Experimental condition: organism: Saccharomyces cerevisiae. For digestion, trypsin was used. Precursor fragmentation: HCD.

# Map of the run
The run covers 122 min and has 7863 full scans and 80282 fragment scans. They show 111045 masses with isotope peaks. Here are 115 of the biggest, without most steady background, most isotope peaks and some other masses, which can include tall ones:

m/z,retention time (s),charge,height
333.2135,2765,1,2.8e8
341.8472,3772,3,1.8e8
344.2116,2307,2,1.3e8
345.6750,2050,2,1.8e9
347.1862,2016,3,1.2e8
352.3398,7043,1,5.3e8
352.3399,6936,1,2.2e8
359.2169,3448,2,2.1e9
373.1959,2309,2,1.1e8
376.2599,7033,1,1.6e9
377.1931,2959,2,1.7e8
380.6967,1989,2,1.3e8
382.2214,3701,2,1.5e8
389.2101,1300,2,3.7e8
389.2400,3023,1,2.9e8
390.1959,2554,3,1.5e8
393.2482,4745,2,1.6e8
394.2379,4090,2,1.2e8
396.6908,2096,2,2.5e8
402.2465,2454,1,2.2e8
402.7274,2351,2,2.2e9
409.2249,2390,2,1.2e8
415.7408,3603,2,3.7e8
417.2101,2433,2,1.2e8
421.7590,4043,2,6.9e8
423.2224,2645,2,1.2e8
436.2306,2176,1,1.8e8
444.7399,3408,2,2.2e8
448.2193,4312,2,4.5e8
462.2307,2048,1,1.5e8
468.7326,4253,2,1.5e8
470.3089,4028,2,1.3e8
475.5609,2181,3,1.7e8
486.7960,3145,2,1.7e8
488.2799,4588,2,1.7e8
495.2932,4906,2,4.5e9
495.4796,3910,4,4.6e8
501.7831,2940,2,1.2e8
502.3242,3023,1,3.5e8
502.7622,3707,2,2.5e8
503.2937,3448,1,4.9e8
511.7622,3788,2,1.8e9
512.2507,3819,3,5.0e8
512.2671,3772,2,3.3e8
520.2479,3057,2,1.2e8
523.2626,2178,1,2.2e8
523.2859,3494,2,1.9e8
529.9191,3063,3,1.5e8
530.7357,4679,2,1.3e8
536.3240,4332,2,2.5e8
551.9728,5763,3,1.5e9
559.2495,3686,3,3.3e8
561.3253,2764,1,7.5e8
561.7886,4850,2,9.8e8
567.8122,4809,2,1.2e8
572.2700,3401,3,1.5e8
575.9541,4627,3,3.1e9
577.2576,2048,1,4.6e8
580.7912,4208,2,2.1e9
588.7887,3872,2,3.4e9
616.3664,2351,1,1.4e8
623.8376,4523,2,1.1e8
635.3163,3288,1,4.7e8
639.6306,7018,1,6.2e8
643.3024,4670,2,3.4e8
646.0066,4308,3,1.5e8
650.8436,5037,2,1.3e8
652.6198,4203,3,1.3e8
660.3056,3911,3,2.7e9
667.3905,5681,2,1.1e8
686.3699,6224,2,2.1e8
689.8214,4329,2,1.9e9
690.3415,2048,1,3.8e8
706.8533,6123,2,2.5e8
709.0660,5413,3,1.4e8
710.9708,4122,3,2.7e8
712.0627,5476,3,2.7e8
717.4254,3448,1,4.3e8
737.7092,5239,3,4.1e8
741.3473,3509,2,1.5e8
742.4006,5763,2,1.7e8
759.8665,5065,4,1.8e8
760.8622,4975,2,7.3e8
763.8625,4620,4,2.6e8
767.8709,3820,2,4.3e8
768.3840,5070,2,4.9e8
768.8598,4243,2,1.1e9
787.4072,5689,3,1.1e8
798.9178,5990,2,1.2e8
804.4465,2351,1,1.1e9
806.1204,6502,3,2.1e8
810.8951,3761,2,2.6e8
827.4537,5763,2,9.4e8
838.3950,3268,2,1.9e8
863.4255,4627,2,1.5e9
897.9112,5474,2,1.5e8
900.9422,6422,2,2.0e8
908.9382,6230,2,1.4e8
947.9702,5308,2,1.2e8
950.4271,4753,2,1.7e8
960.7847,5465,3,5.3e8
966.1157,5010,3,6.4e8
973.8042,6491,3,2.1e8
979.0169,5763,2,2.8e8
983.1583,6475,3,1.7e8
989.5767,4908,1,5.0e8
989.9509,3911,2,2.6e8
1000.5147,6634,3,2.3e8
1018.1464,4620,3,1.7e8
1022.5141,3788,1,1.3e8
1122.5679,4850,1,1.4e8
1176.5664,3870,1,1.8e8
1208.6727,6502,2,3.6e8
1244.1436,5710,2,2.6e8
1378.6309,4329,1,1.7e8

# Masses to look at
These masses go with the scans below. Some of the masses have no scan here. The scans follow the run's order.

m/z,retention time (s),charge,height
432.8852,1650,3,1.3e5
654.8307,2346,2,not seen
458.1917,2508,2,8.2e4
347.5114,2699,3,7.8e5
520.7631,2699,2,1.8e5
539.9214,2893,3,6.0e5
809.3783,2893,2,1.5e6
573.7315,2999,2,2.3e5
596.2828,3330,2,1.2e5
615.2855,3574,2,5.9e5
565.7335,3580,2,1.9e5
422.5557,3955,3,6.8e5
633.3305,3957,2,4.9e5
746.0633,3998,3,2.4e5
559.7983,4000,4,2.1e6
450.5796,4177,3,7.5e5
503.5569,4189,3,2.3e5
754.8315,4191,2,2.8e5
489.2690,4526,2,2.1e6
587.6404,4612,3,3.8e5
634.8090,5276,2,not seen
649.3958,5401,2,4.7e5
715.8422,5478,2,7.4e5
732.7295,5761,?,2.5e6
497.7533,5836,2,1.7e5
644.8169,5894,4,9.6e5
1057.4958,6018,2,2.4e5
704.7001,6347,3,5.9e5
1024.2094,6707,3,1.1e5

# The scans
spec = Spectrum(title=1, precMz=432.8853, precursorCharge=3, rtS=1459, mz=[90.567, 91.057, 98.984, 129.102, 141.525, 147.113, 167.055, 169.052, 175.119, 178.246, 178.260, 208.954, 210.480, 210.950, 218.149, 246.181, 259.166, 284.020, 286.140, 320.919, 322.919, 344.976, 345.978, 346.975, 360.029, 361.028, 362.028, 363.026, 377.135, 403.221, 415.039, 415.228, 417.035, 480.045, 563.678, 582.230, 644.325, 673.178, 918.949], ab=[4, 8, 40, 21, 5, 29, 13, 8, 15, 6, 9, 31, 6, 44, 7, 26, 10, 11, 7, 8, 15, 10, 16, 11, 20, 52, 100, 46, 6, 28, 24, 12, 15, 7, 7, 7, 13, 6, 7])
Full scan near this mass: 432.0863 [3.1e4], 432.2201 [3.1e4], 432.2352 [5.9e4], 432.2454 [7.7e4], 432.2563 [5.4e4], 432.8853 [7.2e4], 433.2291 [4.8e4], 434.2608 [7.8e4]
Match: no reliable match

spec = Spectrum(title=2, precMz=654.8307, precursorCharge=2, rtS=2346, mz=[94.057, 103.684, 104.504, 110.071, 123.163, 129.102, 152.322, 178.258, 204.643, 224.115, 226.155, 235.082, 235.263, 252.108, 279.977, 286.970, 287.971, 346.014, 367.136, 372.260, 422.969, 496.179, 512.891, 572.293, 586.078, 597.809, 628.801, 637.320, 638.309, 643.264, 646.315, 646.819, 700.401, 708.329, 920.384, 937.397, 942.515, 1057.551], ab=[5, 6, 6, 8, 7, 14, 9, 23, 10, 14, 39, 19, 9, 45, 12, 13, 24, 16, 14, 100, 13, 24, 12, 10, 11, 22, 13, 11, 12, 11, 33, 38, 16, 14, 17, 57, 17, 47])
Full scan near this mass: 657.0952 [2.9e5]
Match: NHDEIVNDPKK
Probability correct: 99%
Peak identities:
372.26 y3
700.40 y6
942.52 y8
1057.55 y9
597.81 y10²⁺
252.11 b2
367.14 b3
496.18 b4
708.33 b6
937.40 b8
129.10 y1-H2O
235.08 b2-NH3
920.38 b8-NH3
224.12 a2
646.32 precursor-NH3²⁺
226.16 internal PK
110.07 Imm-H
646.82 precursor-NH3²⁺ iso1

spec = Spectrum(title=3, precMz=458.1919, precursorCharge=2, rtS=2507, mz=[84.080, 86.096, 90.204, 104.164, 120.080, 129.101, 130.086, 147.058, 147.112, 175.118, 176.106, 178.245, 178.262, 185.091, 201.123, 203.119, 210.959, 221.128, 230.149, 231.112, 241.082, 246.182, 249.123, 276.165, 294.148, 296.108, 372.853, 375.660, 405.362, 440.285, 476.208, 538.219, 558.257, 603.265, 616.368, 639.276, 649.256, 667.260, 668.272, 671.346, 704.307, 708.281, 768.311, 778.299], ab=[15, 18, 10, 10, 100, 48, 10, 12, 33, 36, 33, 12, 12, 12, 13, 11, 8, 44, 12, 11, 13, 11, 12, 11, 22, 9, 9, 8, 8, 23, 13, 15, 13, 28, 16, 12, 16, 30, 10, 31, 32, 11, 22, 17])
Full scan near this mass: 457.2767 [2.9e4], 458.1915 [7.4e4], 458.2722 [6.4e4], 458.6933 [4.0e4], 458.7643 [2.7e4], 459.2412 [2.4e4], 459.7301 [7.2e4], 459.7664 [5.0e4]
Match: FTEDEM[Oxidation]K
Probability correct: 99%
Peak identities:
147.11 y1
294.15 y2
538.22 y4
667.26 y5
768.31 y6
249.12 b2
129.10 y1-H2O
130.09 y1-NH3
230.15 y2-CH4SO
603.27 y5-CH4SO
649.26 y5-H2O
704.31 y6-CH4SO
231.11 b2-H2O
221.13 a2
84.08 Imm-K-NH3
120.08 Imm-F

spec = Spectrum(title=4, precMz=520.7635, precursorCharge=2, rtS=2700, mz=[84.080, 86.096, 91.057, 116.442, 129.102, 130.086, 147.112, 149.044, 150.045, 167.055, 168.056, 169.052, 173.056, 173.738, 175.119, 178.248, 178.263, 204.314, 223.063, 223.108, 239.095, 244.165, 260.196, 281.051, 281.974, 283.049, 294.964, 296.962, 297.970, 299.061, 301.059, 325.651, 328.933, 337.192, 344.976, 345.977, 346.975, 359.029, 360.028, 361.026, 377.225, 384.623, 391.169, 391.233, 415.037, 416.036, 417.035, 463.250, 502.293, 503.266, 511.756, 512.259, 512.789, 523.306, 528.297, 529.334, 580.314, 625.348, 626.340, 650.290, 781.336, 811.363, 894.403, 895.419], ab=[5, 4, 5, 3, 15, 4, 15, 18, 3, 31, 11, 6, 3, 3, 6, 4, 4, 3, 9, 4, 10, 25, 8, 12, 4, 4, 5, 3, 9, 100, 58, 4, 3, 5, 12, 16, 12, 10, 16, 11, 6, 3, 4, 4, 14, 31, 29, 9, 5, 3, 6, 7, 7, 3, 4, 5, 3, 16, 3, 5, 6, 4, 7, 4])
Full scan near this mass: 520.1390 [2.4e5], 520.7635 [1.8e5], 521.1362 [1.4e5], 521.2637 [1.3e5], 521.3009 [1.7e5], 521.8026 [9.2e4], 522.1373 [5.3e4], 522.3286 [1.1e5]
Match: N[Deamidated]GDKPHMLK
Probability correct: 99%
Peak identities:
147.11 y1
260.20 y2
391.23 y3
528.30 y4
625.35 y5
377.23 y6²⁺
463.25 y8²⁺
173.06 b2
650.29 b6
325.65 b6²⁺
781.34 b7
391.17 b7²⁺
894.40 b8
129.10 y1-H2O
130.09 y1-NH3
511.76 precursor-H2O²⁺
84.08 Imm-K-NH3
86.10 Imm-L/I
512.26 precursor-H2O²⁺ iso1

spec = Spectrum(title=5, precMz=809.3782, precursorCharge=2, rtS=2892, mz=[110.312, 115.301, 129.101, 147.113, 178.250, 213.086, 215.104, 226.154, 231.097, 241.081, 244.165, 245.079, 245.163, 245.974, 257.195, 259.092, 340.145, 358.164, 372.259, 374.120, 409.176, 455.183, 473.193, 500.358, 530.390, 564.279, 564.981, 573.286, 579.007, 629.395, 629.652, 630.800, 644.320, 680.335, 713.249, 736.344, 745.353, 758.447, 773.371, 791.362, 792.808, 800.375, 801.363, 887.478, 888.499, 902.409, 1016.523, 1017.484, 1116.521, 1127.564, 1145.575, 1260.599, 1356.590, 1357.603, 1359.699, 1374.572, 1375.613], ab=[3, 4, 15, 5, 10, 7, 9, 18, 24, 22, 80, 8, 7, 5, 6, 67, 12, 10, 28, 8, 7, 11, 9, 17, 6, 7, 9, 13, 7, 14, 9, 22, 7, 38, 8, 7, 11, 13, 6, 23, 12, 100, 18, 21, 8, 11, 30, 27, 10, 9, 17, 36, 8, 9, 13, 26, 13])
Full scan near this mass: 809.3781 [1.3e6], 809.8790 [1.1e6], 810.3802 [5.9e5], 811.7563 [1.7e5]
Match: EEVDEEEEEKKPK
Probability correct: 99%
Peak identities:
147.11 y1
244.17 y2
372.26 y3
500.36 y4
629.40 y5
758.45 y6
887.48 y7
1016.52 y8
1145.58 y9
573.29 y9²⁺
1260.60 y10
630.80 y10²⁺
680.34 y11²⁺
259.09 b2
358.16 b3
473.19 b4
1374.57 b11
129.10 y1-H2O
226.15 y2-H2O
1127.56 y9-H2O
564.28 y9-H2O²⁺
736.34 y12-NH3²⁺
241.08 b2-H2O
340.15 b3-H2O
455.18 b4-H2O
713.25 b6-H2O
1356.59 b11-H2O
231.10 a2
800.38 precursor-H2O²⁺
215.10 internal VD
257.20 internal KK
374.12 internal DEE
1357.60 b11-H2O iso1

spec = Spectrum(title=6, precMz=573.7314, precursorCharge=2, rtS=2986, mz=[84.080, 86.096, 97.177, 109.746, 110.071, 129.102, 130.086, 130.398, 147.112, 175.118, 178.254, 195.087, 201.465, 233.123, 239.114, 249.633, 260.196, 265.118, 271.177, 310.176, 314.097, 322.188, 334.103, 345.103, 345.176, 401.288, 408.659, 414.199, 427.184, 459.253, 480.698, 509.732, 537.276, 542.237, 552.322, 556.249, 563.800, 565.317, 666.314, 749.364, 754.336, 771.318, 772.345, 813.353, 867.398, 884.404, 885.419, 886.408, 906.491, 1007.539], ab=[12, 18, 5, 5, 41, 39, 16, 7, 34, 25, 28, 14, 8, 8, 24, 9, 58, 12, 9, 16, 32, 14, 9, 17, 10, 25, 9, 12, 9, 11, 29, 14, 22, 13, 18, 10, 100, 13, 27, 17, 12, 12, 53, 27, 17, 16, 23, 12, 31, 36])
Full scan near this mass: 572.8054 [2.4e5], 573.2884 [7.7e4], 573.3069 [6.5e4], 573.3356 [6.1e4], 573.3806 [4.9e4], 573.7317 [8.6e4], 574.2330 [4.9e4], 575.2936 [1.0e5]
Match: ADM[Oxidation]M[Oxidation]ESQFR
Probability correct: 90%
Peak identities:
175.12 y1
322.19 y2
537.28 y4
666.31 y5
813.35 y6
480.70 y7²⁺
334.10 b3

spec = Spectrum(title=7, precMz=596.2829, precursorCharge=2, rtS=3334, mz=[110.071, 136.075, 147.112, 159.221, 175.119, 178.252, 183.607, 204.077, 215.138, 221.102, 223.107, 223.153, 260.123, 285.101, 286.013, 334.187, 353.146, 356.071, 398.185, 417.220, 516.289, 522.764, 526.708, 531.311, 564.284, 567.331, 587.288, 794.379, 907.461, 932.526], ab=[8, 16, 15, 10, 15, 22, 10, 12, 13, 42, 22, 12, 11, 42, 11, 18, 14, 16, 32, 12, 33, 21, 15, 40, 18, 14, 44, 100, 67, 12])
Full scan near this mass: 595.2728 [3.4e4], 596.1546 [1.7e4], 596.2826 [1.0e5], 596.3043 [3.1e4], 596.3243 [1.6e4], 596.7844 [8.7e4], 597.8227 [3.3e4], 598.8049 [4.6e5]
Match: M[Oxidation]HIYDVGGQR
Probability correct: 99%
Peak identities:
175.12 y1
417.22 y4
516.29 y5
794.38 y7
907.46 y8
522.76 y9²⁺
285.10 b2
398.19 b3
221.10 b2-CH4SO
334.19 b3-CH4SO
564.28 precursor-CH4SO²⁺
110.07 Imm-H
136.08 Imm-Y

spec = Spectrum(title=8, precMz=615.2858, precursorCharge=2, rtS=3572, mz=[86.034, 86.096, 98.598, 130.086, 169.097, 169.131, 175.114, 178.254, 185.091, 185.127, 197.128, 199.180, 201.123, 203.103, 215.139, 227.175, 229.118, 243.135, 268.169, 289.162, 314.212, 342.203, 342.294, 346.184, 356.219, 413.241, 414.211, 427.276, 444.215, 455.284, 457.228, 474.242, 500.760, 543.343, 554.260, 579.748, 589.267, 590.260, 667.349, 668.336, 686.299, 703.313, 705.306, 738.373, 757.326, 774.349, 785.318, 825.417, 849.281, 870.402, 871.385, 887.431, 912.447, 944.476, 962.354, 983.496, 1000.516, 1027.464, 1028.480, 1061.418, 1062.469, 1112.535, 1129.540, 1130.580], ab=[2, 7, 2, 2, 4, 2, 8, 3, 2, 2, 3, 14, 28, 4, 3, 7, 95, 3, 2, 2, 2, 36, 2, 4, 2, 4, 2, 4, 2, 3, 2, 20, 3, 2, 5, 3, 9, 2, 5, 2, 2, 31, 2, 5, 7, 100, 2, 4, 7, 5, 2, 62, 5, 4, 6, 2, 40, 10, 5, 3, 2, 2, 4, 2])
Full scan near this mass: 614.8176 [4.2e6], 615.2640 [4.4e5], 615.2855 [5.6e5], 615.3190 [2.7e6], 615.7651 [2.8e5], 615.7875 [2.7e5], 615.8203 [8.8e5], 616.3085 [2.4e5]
Match: TTDSSALTYDR
Probability correct: 90%
Peak identities:
554.26 y4
667.35 y5
738.37 y6
825.42 y7
912.45 y8
1027.46 y9
203.10 b2
185.09 b2-H2O
86.10 Imm-L/I
Looks chimeric with: VEIIANDQGNR [z=2] - b2 229.12, y2 289.16, b3 342.20, y3 346.18, y4 474.24, y6 703.31, y7 774.35, y9 1000.52

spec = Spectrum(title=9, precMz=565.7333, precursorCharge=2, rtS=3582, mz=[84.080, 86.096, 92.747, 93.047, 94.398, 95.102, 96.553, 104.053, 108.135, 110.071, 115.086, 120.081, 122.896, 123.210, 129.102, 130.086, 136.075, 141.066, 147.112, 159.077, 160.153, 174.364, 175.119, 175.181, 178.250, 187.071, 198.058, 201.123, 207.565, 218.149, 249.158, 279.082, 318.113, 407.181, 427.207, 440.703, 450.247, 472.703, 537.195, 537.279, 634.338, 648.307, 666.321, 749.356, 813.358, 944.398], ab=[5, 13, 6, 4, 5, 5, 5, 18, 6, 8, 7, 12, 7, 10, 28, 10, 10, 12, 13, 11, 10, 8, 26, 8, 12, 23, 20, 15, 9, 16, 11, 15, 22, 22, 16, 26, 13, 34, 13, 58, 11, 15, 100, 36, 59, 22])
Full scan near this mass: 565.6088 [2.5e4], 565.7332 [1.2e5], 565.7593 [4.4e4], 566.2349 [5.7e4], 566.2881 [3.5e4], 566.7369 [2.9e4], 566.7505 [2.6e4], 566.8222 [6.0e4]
Compared with scan 6, the neutral mass is about 16.00 Da lighter. The peaks in common include that scan's y1, y4, y5 and y6. Moved by the same mass, divided by the ion's charge: that scan's b3 to 318.11, y7²⁺ to 472.70.
Match: ADMM[Oxidation]ESQFR
Probability correct: 99%
Peak identities:
175.12 y1
450.25 y3
537.28 y4
666.32 y5
813.36 y6
407.18 y6²⁺
944.40 y7
472.70 y7²⁺
187.07 b2
318.11 b3
648.31 y5-H2O
749.36 y6-CH4SO
440.70 y7-CH4SO²⁺
159.08 a2
279.08 internal MM[Oxidation]
104.05 Imm-M
120.08 Imm-F

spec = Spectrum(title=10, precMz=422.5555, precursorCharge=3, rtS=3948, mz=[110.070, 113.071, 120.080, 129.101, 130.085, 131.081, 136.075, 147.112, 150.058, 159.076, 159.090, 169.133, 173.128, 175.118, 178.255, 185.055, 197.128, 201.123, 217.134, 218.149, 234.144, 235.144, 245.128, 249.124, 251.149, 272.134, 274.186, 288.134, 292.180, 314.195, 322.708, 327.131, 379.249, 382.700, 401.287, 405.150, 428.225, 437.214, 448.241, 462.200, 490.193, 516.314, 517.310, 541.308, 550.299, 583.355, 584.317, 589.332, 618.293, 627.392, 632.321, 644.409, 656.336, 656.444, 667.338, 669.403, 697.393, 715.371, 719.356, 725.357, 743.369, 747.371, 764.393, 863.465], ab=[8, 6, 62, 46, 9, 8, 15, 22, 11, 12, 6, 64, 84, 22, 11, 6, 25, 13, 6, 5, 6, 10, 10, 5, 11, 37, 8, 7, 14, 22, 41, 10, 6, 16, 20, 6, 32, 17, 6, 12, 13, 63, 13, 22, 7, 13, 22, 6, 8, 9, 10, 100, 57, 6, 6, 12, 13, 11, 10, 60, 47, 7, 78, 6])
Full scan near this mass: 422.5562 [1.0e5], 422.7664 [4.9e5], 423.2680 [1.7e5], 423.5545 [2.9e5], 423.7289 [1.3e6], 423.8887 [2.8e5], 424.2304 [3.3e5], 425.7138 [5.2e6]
Match: GTFPVPDNYKK
Probability correct: 99%
Peak identities:
147.11 y1
667.34 y5
764.39 y6
382.70 y6²⁺
863.47 y7
159.08 b2
129.10 y1-H2O
130.09 y1-NH3
747.37 y6-NH3
288.13 b3-H2O
131.08 a2
120.08 Imm-F
136.08 Imm-Y

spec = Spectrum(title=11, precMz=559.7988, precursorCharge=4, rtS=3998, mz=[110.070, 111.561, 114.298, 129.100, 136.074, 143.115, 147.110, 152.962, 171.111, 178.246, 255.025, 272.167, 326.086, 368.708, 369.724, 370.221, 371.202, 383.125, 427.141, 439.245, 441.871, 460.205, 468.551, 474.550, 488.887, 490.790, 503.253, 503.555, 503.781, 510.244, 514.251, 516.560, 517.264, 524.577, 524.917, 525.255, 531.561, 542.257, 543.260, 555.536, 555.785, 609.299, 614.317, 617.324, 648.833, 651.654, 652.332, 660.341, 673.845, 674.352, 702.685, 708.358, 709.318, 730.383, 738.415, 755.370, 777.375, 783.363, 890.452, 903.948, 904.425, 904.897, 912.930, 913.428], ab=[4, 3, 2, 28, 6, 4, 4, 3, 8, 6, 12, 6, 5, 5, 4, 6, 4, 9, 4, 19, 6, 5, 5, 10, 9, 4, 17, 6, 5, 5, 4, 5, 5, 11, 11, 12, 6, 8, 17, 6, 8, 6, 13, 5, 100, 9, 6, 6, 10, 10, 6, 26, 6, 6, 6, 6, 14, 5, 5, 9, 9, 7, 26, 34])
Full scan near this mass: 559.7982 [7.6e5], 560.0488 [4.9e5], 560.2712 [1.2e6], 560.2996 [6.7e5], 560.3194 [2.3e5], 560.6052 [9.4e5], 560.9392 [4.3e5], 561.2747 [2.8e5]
Match: IGLKPNDDDKLHLYAATSHK
Probability correct: 99%
Peak identities:
147.11 y1
371.20 y3
614.32 y6
777.38 y7
890.45 y8
912.93 y16²⁺
651.65 y17³⁺
517.26 y18⁴⁺
708.36 y19³⁺
171.11 b2
673.85 b12²⁺
730.38 b13²⁺
129.10 y1-H2O
904.43 y16-NH3²⁺
143.12 a2
555.54 precursor-NH3⁴⁺
110.07 Imm-H
136.07 Imm-Y
555.79 precursor-NH3⁴⁺ iso1
674.35 b12²⁺ iso1
913.43 y16²⁺ iso1

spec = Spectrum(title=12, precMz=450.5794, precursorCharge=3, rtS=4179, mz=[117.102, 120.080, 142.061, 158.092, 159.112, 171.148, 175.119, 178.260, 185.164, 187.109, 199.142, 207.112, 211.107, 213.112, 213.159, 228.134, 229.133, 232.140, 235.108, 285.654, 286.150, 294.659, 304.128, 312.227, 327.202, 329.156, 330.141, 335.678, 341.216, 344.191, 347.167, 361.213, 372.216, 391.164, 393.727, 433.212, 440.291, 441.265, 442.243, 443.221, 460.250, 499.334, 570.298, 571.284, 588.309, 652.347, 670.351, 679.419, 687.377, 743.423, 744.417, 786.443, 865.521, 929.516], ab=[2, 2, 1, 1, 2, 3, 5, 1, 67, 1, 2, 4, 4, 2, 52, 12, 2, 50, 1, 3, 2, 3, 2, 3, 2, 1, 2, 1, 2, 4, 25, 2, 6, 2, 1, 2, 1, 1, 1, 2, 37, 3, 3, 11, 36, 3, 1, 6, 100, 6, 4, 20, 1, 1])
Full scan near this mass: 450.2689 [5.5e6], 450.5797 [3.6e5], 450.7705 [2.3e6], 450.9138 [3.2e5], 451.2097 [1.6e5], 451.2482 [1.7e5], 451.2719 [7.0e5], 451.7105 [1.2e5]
Match: VSSFSVPM[Oxidation]PVKR
Probability correct: 90%
Peak identities:
175.12 y1
499.33 y4
743.42 y6
372.22 y6²⁺
929.52 y8
187.11 b2
588.31 b11²⁺
158.09 y1-NH3
679.42 y6-CH4SO
865.52 y8-CH4SO
159.11 a2
120.08 Imm-F

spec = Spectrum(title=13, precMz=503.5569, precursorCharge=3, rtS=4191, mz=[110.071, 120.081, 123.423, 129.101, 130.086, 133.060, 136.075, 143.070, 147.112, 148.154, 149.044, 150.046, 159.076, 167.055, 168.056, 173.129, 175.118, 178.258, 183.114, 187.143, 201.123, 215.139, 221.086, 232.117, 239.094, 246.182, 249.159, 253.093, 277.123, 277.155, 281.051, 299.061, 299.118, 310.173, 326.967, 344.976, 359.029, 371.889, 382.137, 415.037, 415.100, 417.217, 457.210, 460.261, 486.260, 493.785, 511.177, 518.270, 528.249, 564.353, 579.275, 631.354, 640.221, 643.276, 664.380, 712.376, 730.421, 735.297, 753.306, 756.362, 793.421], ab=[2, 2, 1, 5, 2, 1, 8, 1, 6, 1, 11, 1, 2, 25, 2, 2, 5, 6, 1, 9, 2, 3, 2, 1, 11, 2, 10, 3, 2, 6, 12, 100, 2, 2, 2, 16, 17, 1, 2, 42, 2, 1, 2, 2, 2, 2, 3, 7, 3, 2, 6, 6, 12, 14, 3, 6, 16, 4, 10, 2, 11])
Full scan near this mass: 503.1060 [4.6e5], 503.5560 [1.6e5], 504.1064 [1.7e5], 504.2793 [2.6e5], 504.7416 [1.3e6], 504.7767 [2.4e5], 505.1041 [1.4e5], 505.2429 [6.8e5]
Match: DHEEELIDAM[Oxidation]YK
Probability correct: 99%
Peak identities:
147.11 y1
310.17 y2
457.21 y3
528.25 y4
643.28 y5
756.36 y6
253.09 b2
382.14 b3
511.18 b4
640.22 b5
753.31 b6
129.10 y1-H2O
130.09 y1-NH3
579.28 y5-CH4SO
735.30 b6-H2O
110.07 Imm-H
136.08 Imm-Y

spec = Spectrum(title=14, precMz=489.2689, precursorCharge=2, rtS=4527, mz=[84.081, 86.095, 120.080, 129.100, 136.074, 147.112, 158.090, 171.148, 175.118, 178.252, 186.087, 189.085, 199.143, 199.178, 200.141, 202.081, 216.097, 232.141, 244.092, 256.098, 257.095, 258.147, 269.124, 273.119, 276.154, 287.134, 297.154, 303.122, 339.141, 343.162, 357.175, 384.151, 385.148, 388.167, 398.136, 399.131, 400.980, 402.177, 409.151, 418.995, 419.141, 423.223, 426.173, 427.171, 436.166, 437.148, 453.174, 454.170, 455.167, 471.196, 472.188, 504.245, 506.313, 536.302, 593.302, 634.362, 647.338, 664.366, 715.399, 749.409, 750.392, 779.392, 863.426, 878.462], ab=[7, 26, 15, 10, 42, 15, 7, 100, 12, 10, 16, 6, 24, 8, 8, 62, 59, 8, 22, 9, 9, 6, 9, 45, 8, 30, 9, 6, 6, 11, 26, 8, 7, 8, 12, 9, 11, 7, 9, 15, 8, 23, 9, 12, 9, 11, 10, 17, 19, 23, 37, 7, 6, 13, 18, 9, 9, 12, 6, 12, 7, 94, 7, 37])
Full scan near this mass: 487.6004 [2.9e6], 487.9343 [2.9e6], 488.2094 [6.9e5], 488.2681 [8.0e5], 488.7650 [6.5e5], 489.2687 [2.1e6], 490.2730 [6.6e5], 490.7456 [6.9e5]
Match: VVDQLFEK
Probability correct: 99%
Peak identities:
147.11 y1
276.15 y2
423.22 y3
536.30 y4
664.37 y5
779.39 y6
878.46 y7
199.14 b2
129.10 y1-H2O
258.15 y2-H2O
647.34 y5-NH3
171.15 a2
343.16 internal VDQ
357.18 internal DQL
504.25 internal DQLF
84.08 Imm-K-NH3
86.10 Imm-L/I
120.08 Imm-F

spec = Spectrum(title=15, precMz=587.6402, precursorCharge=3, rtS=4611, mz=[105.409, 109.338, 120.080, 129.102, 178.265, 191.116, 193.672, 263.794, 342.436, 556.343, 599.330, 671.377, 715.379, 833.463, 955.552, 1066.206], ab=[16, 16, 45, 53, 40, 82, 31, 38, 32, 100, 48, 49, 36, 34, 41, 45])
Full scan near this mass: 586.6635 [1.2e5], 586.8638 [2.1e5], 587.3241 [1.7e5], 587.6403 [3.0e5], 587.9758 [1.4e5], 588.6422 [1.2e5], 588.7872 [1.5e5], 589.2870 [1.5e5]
Match: KLEEVFSEQDPAQLK
Probability correct: 60%
Next best: something else (40%)
Peak identities:
556.34 y5
671.38 y6
599.33 b5
129.10 y1-H2O
120.08 Imm-F

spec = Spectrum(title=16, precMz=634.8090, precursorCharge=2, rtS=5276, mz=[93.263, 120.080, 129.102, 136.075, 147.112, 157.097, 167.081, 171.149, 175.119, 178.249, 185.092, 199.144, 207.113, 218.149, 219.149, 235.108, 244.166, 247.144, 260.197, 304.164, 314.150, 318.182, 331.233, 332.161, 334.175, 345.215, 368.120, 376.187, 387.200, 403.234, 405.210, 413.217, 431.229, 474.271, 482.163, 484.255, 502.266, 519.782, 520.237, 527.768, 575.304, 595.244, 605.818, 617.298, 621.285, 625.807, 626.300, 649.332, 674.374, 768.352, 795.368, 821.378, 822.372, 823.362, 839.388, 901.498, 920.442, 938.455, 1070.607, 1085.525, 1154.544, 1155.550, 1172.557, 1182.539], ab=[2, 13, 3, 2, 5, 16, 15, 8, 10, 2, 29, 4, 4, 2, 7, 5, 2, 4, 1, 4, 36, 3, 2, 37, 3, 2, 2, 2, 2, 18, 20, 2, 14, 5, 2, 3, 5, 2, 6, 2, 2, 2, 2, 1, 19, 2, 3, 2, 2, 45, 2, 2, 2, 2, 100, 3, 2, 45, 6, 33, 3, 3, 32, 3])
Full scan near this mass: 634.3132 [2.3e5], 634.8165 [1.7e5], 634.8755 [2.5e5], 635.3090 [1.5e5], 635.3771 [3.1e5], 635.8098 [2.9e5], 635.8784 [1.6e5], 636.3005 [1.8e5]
Match: DDHNLVEDLAK
Probability correct: 90%
Peak identities:
147.11 y1
218.15 y2
331.23 y3
575.30 y5
674.37 y6
901.50 y8
519.78 y9²⁺
368.12 b3
482.16 b4
595.24 b5
823.36 b7
129.10 y1-H2O
625.81 precursor-H2O²⁺
626.30 precursor-NH3²⁺

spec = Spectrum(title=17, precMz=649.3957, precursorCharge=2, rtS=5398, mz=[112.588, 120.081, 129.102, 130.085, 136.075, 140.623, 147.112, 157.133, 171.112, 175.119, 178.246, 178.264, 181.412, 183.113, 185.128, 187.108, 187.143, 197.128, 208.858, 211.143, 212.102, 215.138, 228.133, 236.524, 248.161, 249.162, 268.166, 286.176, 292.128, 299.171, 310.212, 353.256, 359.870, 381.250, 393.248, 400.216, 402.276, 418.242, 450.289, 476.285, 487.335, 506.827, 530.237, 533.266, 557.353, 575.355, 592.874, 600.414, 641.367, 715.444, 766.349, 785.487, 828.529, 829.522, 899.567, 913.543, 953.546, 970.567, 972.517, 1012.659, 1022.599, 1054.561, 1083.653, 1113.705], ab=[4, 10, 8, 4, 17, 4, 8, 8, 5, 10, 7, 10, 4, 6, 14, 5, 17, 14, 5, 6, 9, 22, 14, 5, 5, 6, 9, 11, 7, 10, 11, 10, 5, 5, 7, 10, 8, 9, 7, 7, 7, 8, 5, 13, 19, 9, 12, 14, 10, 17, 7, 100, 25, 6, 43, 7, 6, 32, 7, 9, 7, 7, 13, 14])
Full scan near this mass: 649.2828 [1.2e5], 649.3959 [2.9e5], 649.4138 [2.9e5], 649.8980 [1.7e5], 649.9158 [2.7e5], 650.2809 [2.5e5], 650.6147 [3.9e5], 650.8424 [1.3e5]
Match: ITLGQPIVTSLR
Probability correct: 99%
Peak identities:
175.12 y1
476.29 y4
575.36 y5
785.49 y7
393.25 y7²⁺
913.54 y8
970.57 y9
1083.65 y10
215.14 b2
953.55 y9-NH3
197.13 b2-H2O
310.21 b3-H2O
187.14 a2
299.17 internal LGQ
400.22 internal TLGQ

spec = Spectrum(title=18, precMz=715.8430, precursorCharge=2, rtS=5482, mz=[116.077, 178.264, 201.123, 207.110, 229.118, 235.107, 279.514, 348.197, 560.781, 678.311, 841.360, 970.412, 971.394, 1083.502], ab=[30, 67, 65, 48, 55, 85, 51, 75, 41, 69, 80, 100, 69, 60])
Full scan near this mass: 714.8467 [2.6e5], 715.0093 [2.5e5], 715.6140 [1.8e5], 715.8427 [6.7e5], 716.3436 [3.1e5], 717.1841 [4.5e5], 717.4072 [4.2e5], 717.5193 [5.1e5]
Match: SFLLEYTDETGR
Probability correct: 90%
Peak identities:
678.31 y6
841.36 y7
970.41 y8
1083.50 y9
235.11 b2
348.20 b3
207.11 a2

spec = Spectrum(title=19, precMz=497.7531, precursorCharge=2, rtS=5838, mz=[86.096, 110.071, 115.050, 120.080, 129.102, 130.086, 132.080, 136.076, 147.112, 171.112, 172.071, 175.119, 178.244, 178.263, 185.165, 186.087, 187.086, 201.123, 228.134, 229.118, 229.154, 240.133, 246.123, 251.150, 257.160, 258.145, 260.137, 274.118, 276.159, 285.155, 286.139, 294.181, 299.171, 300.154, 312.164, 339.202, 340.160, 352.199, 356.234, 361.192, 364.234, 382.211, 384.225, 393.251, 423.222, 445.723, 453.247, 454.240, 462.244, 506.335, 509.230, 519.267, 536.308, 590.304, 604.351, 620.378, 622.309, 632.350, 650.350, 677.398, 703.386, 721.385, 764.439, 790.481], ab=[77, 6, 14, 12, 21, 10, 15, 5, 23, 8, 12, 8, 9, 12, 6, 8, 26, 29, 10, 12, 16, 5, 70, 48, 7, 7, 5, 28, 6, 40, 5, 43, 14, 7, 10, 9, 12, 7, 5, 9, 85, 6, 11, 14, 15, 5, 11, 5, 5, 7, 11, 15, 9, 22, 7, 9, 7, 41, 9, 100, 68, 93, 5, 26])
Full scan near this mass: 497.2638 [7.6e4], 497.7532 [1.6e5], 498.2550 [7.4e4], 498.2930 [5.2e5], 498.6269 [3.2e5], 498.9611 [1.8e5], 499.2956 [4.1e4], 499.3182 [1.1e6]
Match: SWANLFEK
Probability correct: 99%
Peak identities:
147.11 y1
276.16 y2
423.22 y3
536.31 y4
650.35 y5
721.39 y6
361.19 y6²⁺
454.24 y7²⁺
274.12 b2
129.10 y1-H2O
130.09 y1-NH3
258.15 y2-H2O
445.72 y7-NH3²⁺
246.12 a2
299.17 internal ANL
86.10 Imm-L/I
120.08 Imm-F

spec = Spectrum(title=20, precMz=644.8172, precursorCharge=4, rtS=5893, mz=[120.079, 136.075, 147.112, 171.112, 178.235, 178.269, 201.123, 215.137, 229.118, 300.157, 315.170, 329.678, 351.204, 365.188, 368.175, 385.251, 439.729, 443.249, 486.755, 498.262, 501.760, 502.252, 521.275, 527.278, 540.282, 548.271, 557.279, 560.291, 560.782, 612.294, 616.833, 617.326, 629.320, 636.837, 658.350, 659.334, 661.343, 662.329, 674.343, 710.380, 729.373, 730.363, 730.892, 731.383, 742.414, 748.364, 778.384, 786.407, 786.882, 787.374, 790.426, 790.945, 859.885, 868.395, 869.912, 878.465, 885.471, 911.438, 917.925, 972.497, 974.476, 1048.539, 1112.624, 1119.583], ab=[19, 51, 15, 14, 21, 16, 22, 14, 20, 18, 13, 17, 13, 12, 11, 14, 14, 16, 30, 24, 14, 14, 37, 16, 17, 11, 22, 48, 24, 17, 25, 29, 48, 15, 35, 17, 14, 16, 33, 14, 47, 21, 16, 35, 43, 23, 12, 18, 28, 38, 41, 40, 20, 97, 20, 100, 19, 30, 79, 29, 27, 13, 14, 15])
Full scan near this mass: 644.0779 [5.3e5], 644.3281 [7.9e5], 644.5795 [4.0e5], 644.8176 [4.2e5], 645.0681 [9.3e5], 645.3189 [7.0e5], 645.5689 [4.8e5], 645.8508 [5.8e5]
Match: DKLNSAIVYDRDFQYSYFGFK
Probability correct: 99%
Peak identities:
147.11 y1
351.20 y3
498.26 y4
661.34 y5
748.36 y6
911.44 y7
868.40 y13²⁺
917.93 y14²⁺
612.29 y14³⁺
974.48 y15²⁺
778.38 y19³⁺
629.32 b6
315.17 b6²⁺
742.41 b7
1119.58 b10
560.29 b10²⁺
730.36 y6-H2O
859.89 y13-NH3²⁺
540.28 b5-H2O
120.08 Imm-F
136.08 Imm-Y

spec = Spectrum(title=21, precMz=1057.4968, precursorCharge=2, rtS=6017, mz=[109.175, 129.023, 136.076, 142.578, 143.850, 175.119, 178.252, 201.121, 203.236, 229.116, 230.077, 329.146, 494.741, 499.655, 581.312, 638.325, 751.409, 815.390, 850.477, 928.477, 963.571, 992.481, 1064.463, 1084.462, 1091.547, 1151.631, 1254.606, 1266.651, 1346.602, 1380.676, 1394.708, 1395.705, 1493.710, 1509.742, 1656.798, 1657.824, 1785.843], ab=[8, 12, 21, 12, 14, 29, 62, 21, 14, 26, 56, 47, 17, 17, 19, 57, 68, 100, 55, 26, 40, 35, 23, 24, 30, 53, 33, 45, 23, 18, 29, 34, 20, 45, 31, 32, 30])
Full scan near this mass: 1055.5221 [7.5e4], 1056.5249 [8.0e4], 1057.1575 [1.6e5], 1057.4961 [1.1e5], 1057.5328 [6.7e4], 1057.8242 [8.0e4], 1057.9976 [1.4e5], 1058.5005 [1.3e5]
Match: NDVEFNEN[Deamidated]GMLVLGSGVYR
Probability correct: 99%
Peak identities:
175.12 y1
581.31 y5
638.33 y6
751.41 y7
850.48 y8
963.57 y9
1151.63 y11
1266.65 y12
1395.71 y13
1509.74 y14
1656.80 y15
1785.84 y16
230.08 b2
329.15 b3
201.12 internal VE-CO
229.12 internal VE
136.08 Imm-Y

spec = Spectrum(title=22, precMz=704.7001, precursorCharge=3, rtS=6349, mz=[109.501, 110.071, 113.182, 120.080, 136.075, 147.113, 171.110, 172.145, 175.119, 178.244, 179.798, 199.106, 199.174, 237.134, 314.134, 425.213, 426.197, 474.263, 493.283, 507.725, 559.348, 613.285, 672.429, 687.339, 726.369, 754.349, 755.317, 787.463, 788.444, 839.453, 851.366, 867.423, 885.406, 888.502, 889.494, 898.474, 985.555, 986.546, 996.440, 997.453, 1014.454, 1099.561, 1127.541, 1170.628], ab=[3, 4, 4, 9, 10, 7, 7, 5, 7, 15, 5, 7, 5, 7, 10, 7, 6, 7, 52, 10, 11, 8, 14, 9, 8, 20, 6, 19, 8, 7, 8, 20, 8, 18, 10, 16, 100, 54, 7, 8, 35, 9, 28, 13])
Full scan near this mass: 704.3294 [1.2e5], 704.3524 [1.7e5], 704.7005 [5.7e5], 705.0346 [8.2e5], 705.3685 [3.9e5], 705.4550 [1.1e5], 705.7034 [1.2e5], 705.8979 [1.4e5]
Match: YPHN[Deamidated]GLTTELPTDLGELLK
Probability correct: 80%
Next best: something else (20%)
Peak identities:
147.11 y1
559.35 y5
672.43 y6
787.46 y7
888.50 y8
985.56 y9
493.28 y9²⁺
885.41 b8
1014.45 b9
507.73 b9²⁺
1127.54 b10
996.44 b9-H2O
199.11 internal PT
314.13 internal PTD
613.29 internal PTDLGE
110.07 Imm-H
136.08 Imm-Y

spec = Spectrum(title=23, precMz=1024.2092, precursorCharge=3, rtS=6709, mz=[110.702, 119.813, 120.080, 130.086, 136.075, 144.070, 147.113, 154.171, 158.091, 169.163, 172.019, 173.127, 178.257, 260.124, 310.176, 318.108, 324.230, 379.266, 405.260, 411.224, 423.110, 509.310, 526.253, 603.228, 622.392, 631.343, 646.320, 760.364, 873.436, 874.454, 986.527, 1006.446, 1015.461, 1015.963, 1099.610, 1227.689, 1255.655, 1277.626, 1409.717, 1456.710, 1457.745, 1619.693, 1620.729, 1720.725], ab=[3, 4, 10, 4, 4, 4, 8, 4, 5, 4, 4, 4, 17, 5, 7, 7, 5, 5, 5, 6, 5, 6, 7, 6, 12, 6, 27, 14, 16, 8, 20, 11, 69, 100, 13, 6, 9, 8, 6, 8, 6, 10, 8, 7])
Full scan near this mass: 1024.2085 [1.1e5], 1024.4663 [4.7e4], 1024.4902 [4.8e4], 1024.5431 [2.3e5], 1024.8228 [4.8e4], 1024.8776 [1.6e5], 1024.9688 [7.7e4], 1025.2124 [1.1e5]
Match: NAPLLLSEFTGSASLLNDGAIIINPWDTK
Probability correct: 90%
Peak identities:
147.11 y1
646.32 y5
760.36 y6
873.44 y7
986.53 y8
1099.61 y9
1227.69 y11
509.31 b5
622.39 b6
130.09 y1-NH3
158.09 a2
324.23 internal PLL
120.08 Imm-F

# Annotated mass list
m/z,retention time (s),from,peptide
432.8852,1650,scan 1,no label
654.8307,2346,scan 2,NHDEIVNDPKK
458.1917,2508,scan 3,FTEDEM[Oxidation]K
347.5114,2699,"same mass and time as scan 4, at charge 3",N[Deamidated]GDKPHMLK
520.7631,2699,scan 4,N[Deamidated]GDKPHMLK
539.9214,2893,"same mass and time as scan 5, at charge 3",EEVDEEEEEKKPK
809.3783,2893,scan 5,EEVDEEEEEKKPK
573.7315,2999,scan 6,ADM[Oxidation]M[Oxidation]ESQFR
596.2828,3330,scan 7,M[Oxidation]HIYDVGGQR
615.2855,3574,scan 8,TTDSSALTYDR
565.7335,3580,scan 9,ADMM[Oxidation]ESQFR
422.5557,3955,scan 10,GTFPVPDNYKK
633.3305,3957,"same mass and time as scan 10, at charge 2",GTFPVPDNYKK
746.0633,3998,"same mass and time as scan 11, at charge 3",IGLKPNDDDKLHLYAATSHK
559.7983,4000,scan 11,IGLKPNDDDKLHLYAATSHK
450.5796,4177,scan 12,VSSFSVPM[Oxidation]PVKR
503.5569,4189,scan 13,DHEEELIDAM[Oxidation]YK
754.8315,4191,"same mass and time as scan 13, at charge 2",DHEEELIDAM[Oxidation]YK
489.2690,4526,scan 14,VVDQLFEK
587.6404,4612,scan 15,KLEEVFSEQDPAQLK (uncertain)
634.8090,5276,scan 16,DDHNLVEDLAK
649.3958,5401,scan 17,ITLGQPIVTSLR
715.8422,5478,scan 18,SFLLEYTDETGR
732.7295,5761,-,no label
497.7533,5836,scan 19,SWANLFEK
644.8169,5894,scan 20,DKLNSAIVYDRDFQYSYFGFK
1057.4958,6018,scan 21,NDVEFNEN[Deamidated]GMLVLGSGVYR
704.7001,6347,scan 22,YPHN[Deamidated]GLTTELPTDLGELLK (uncertain)
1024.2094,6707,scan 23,NAPLLLSEFTGSASLLNDGAIIINPWDTK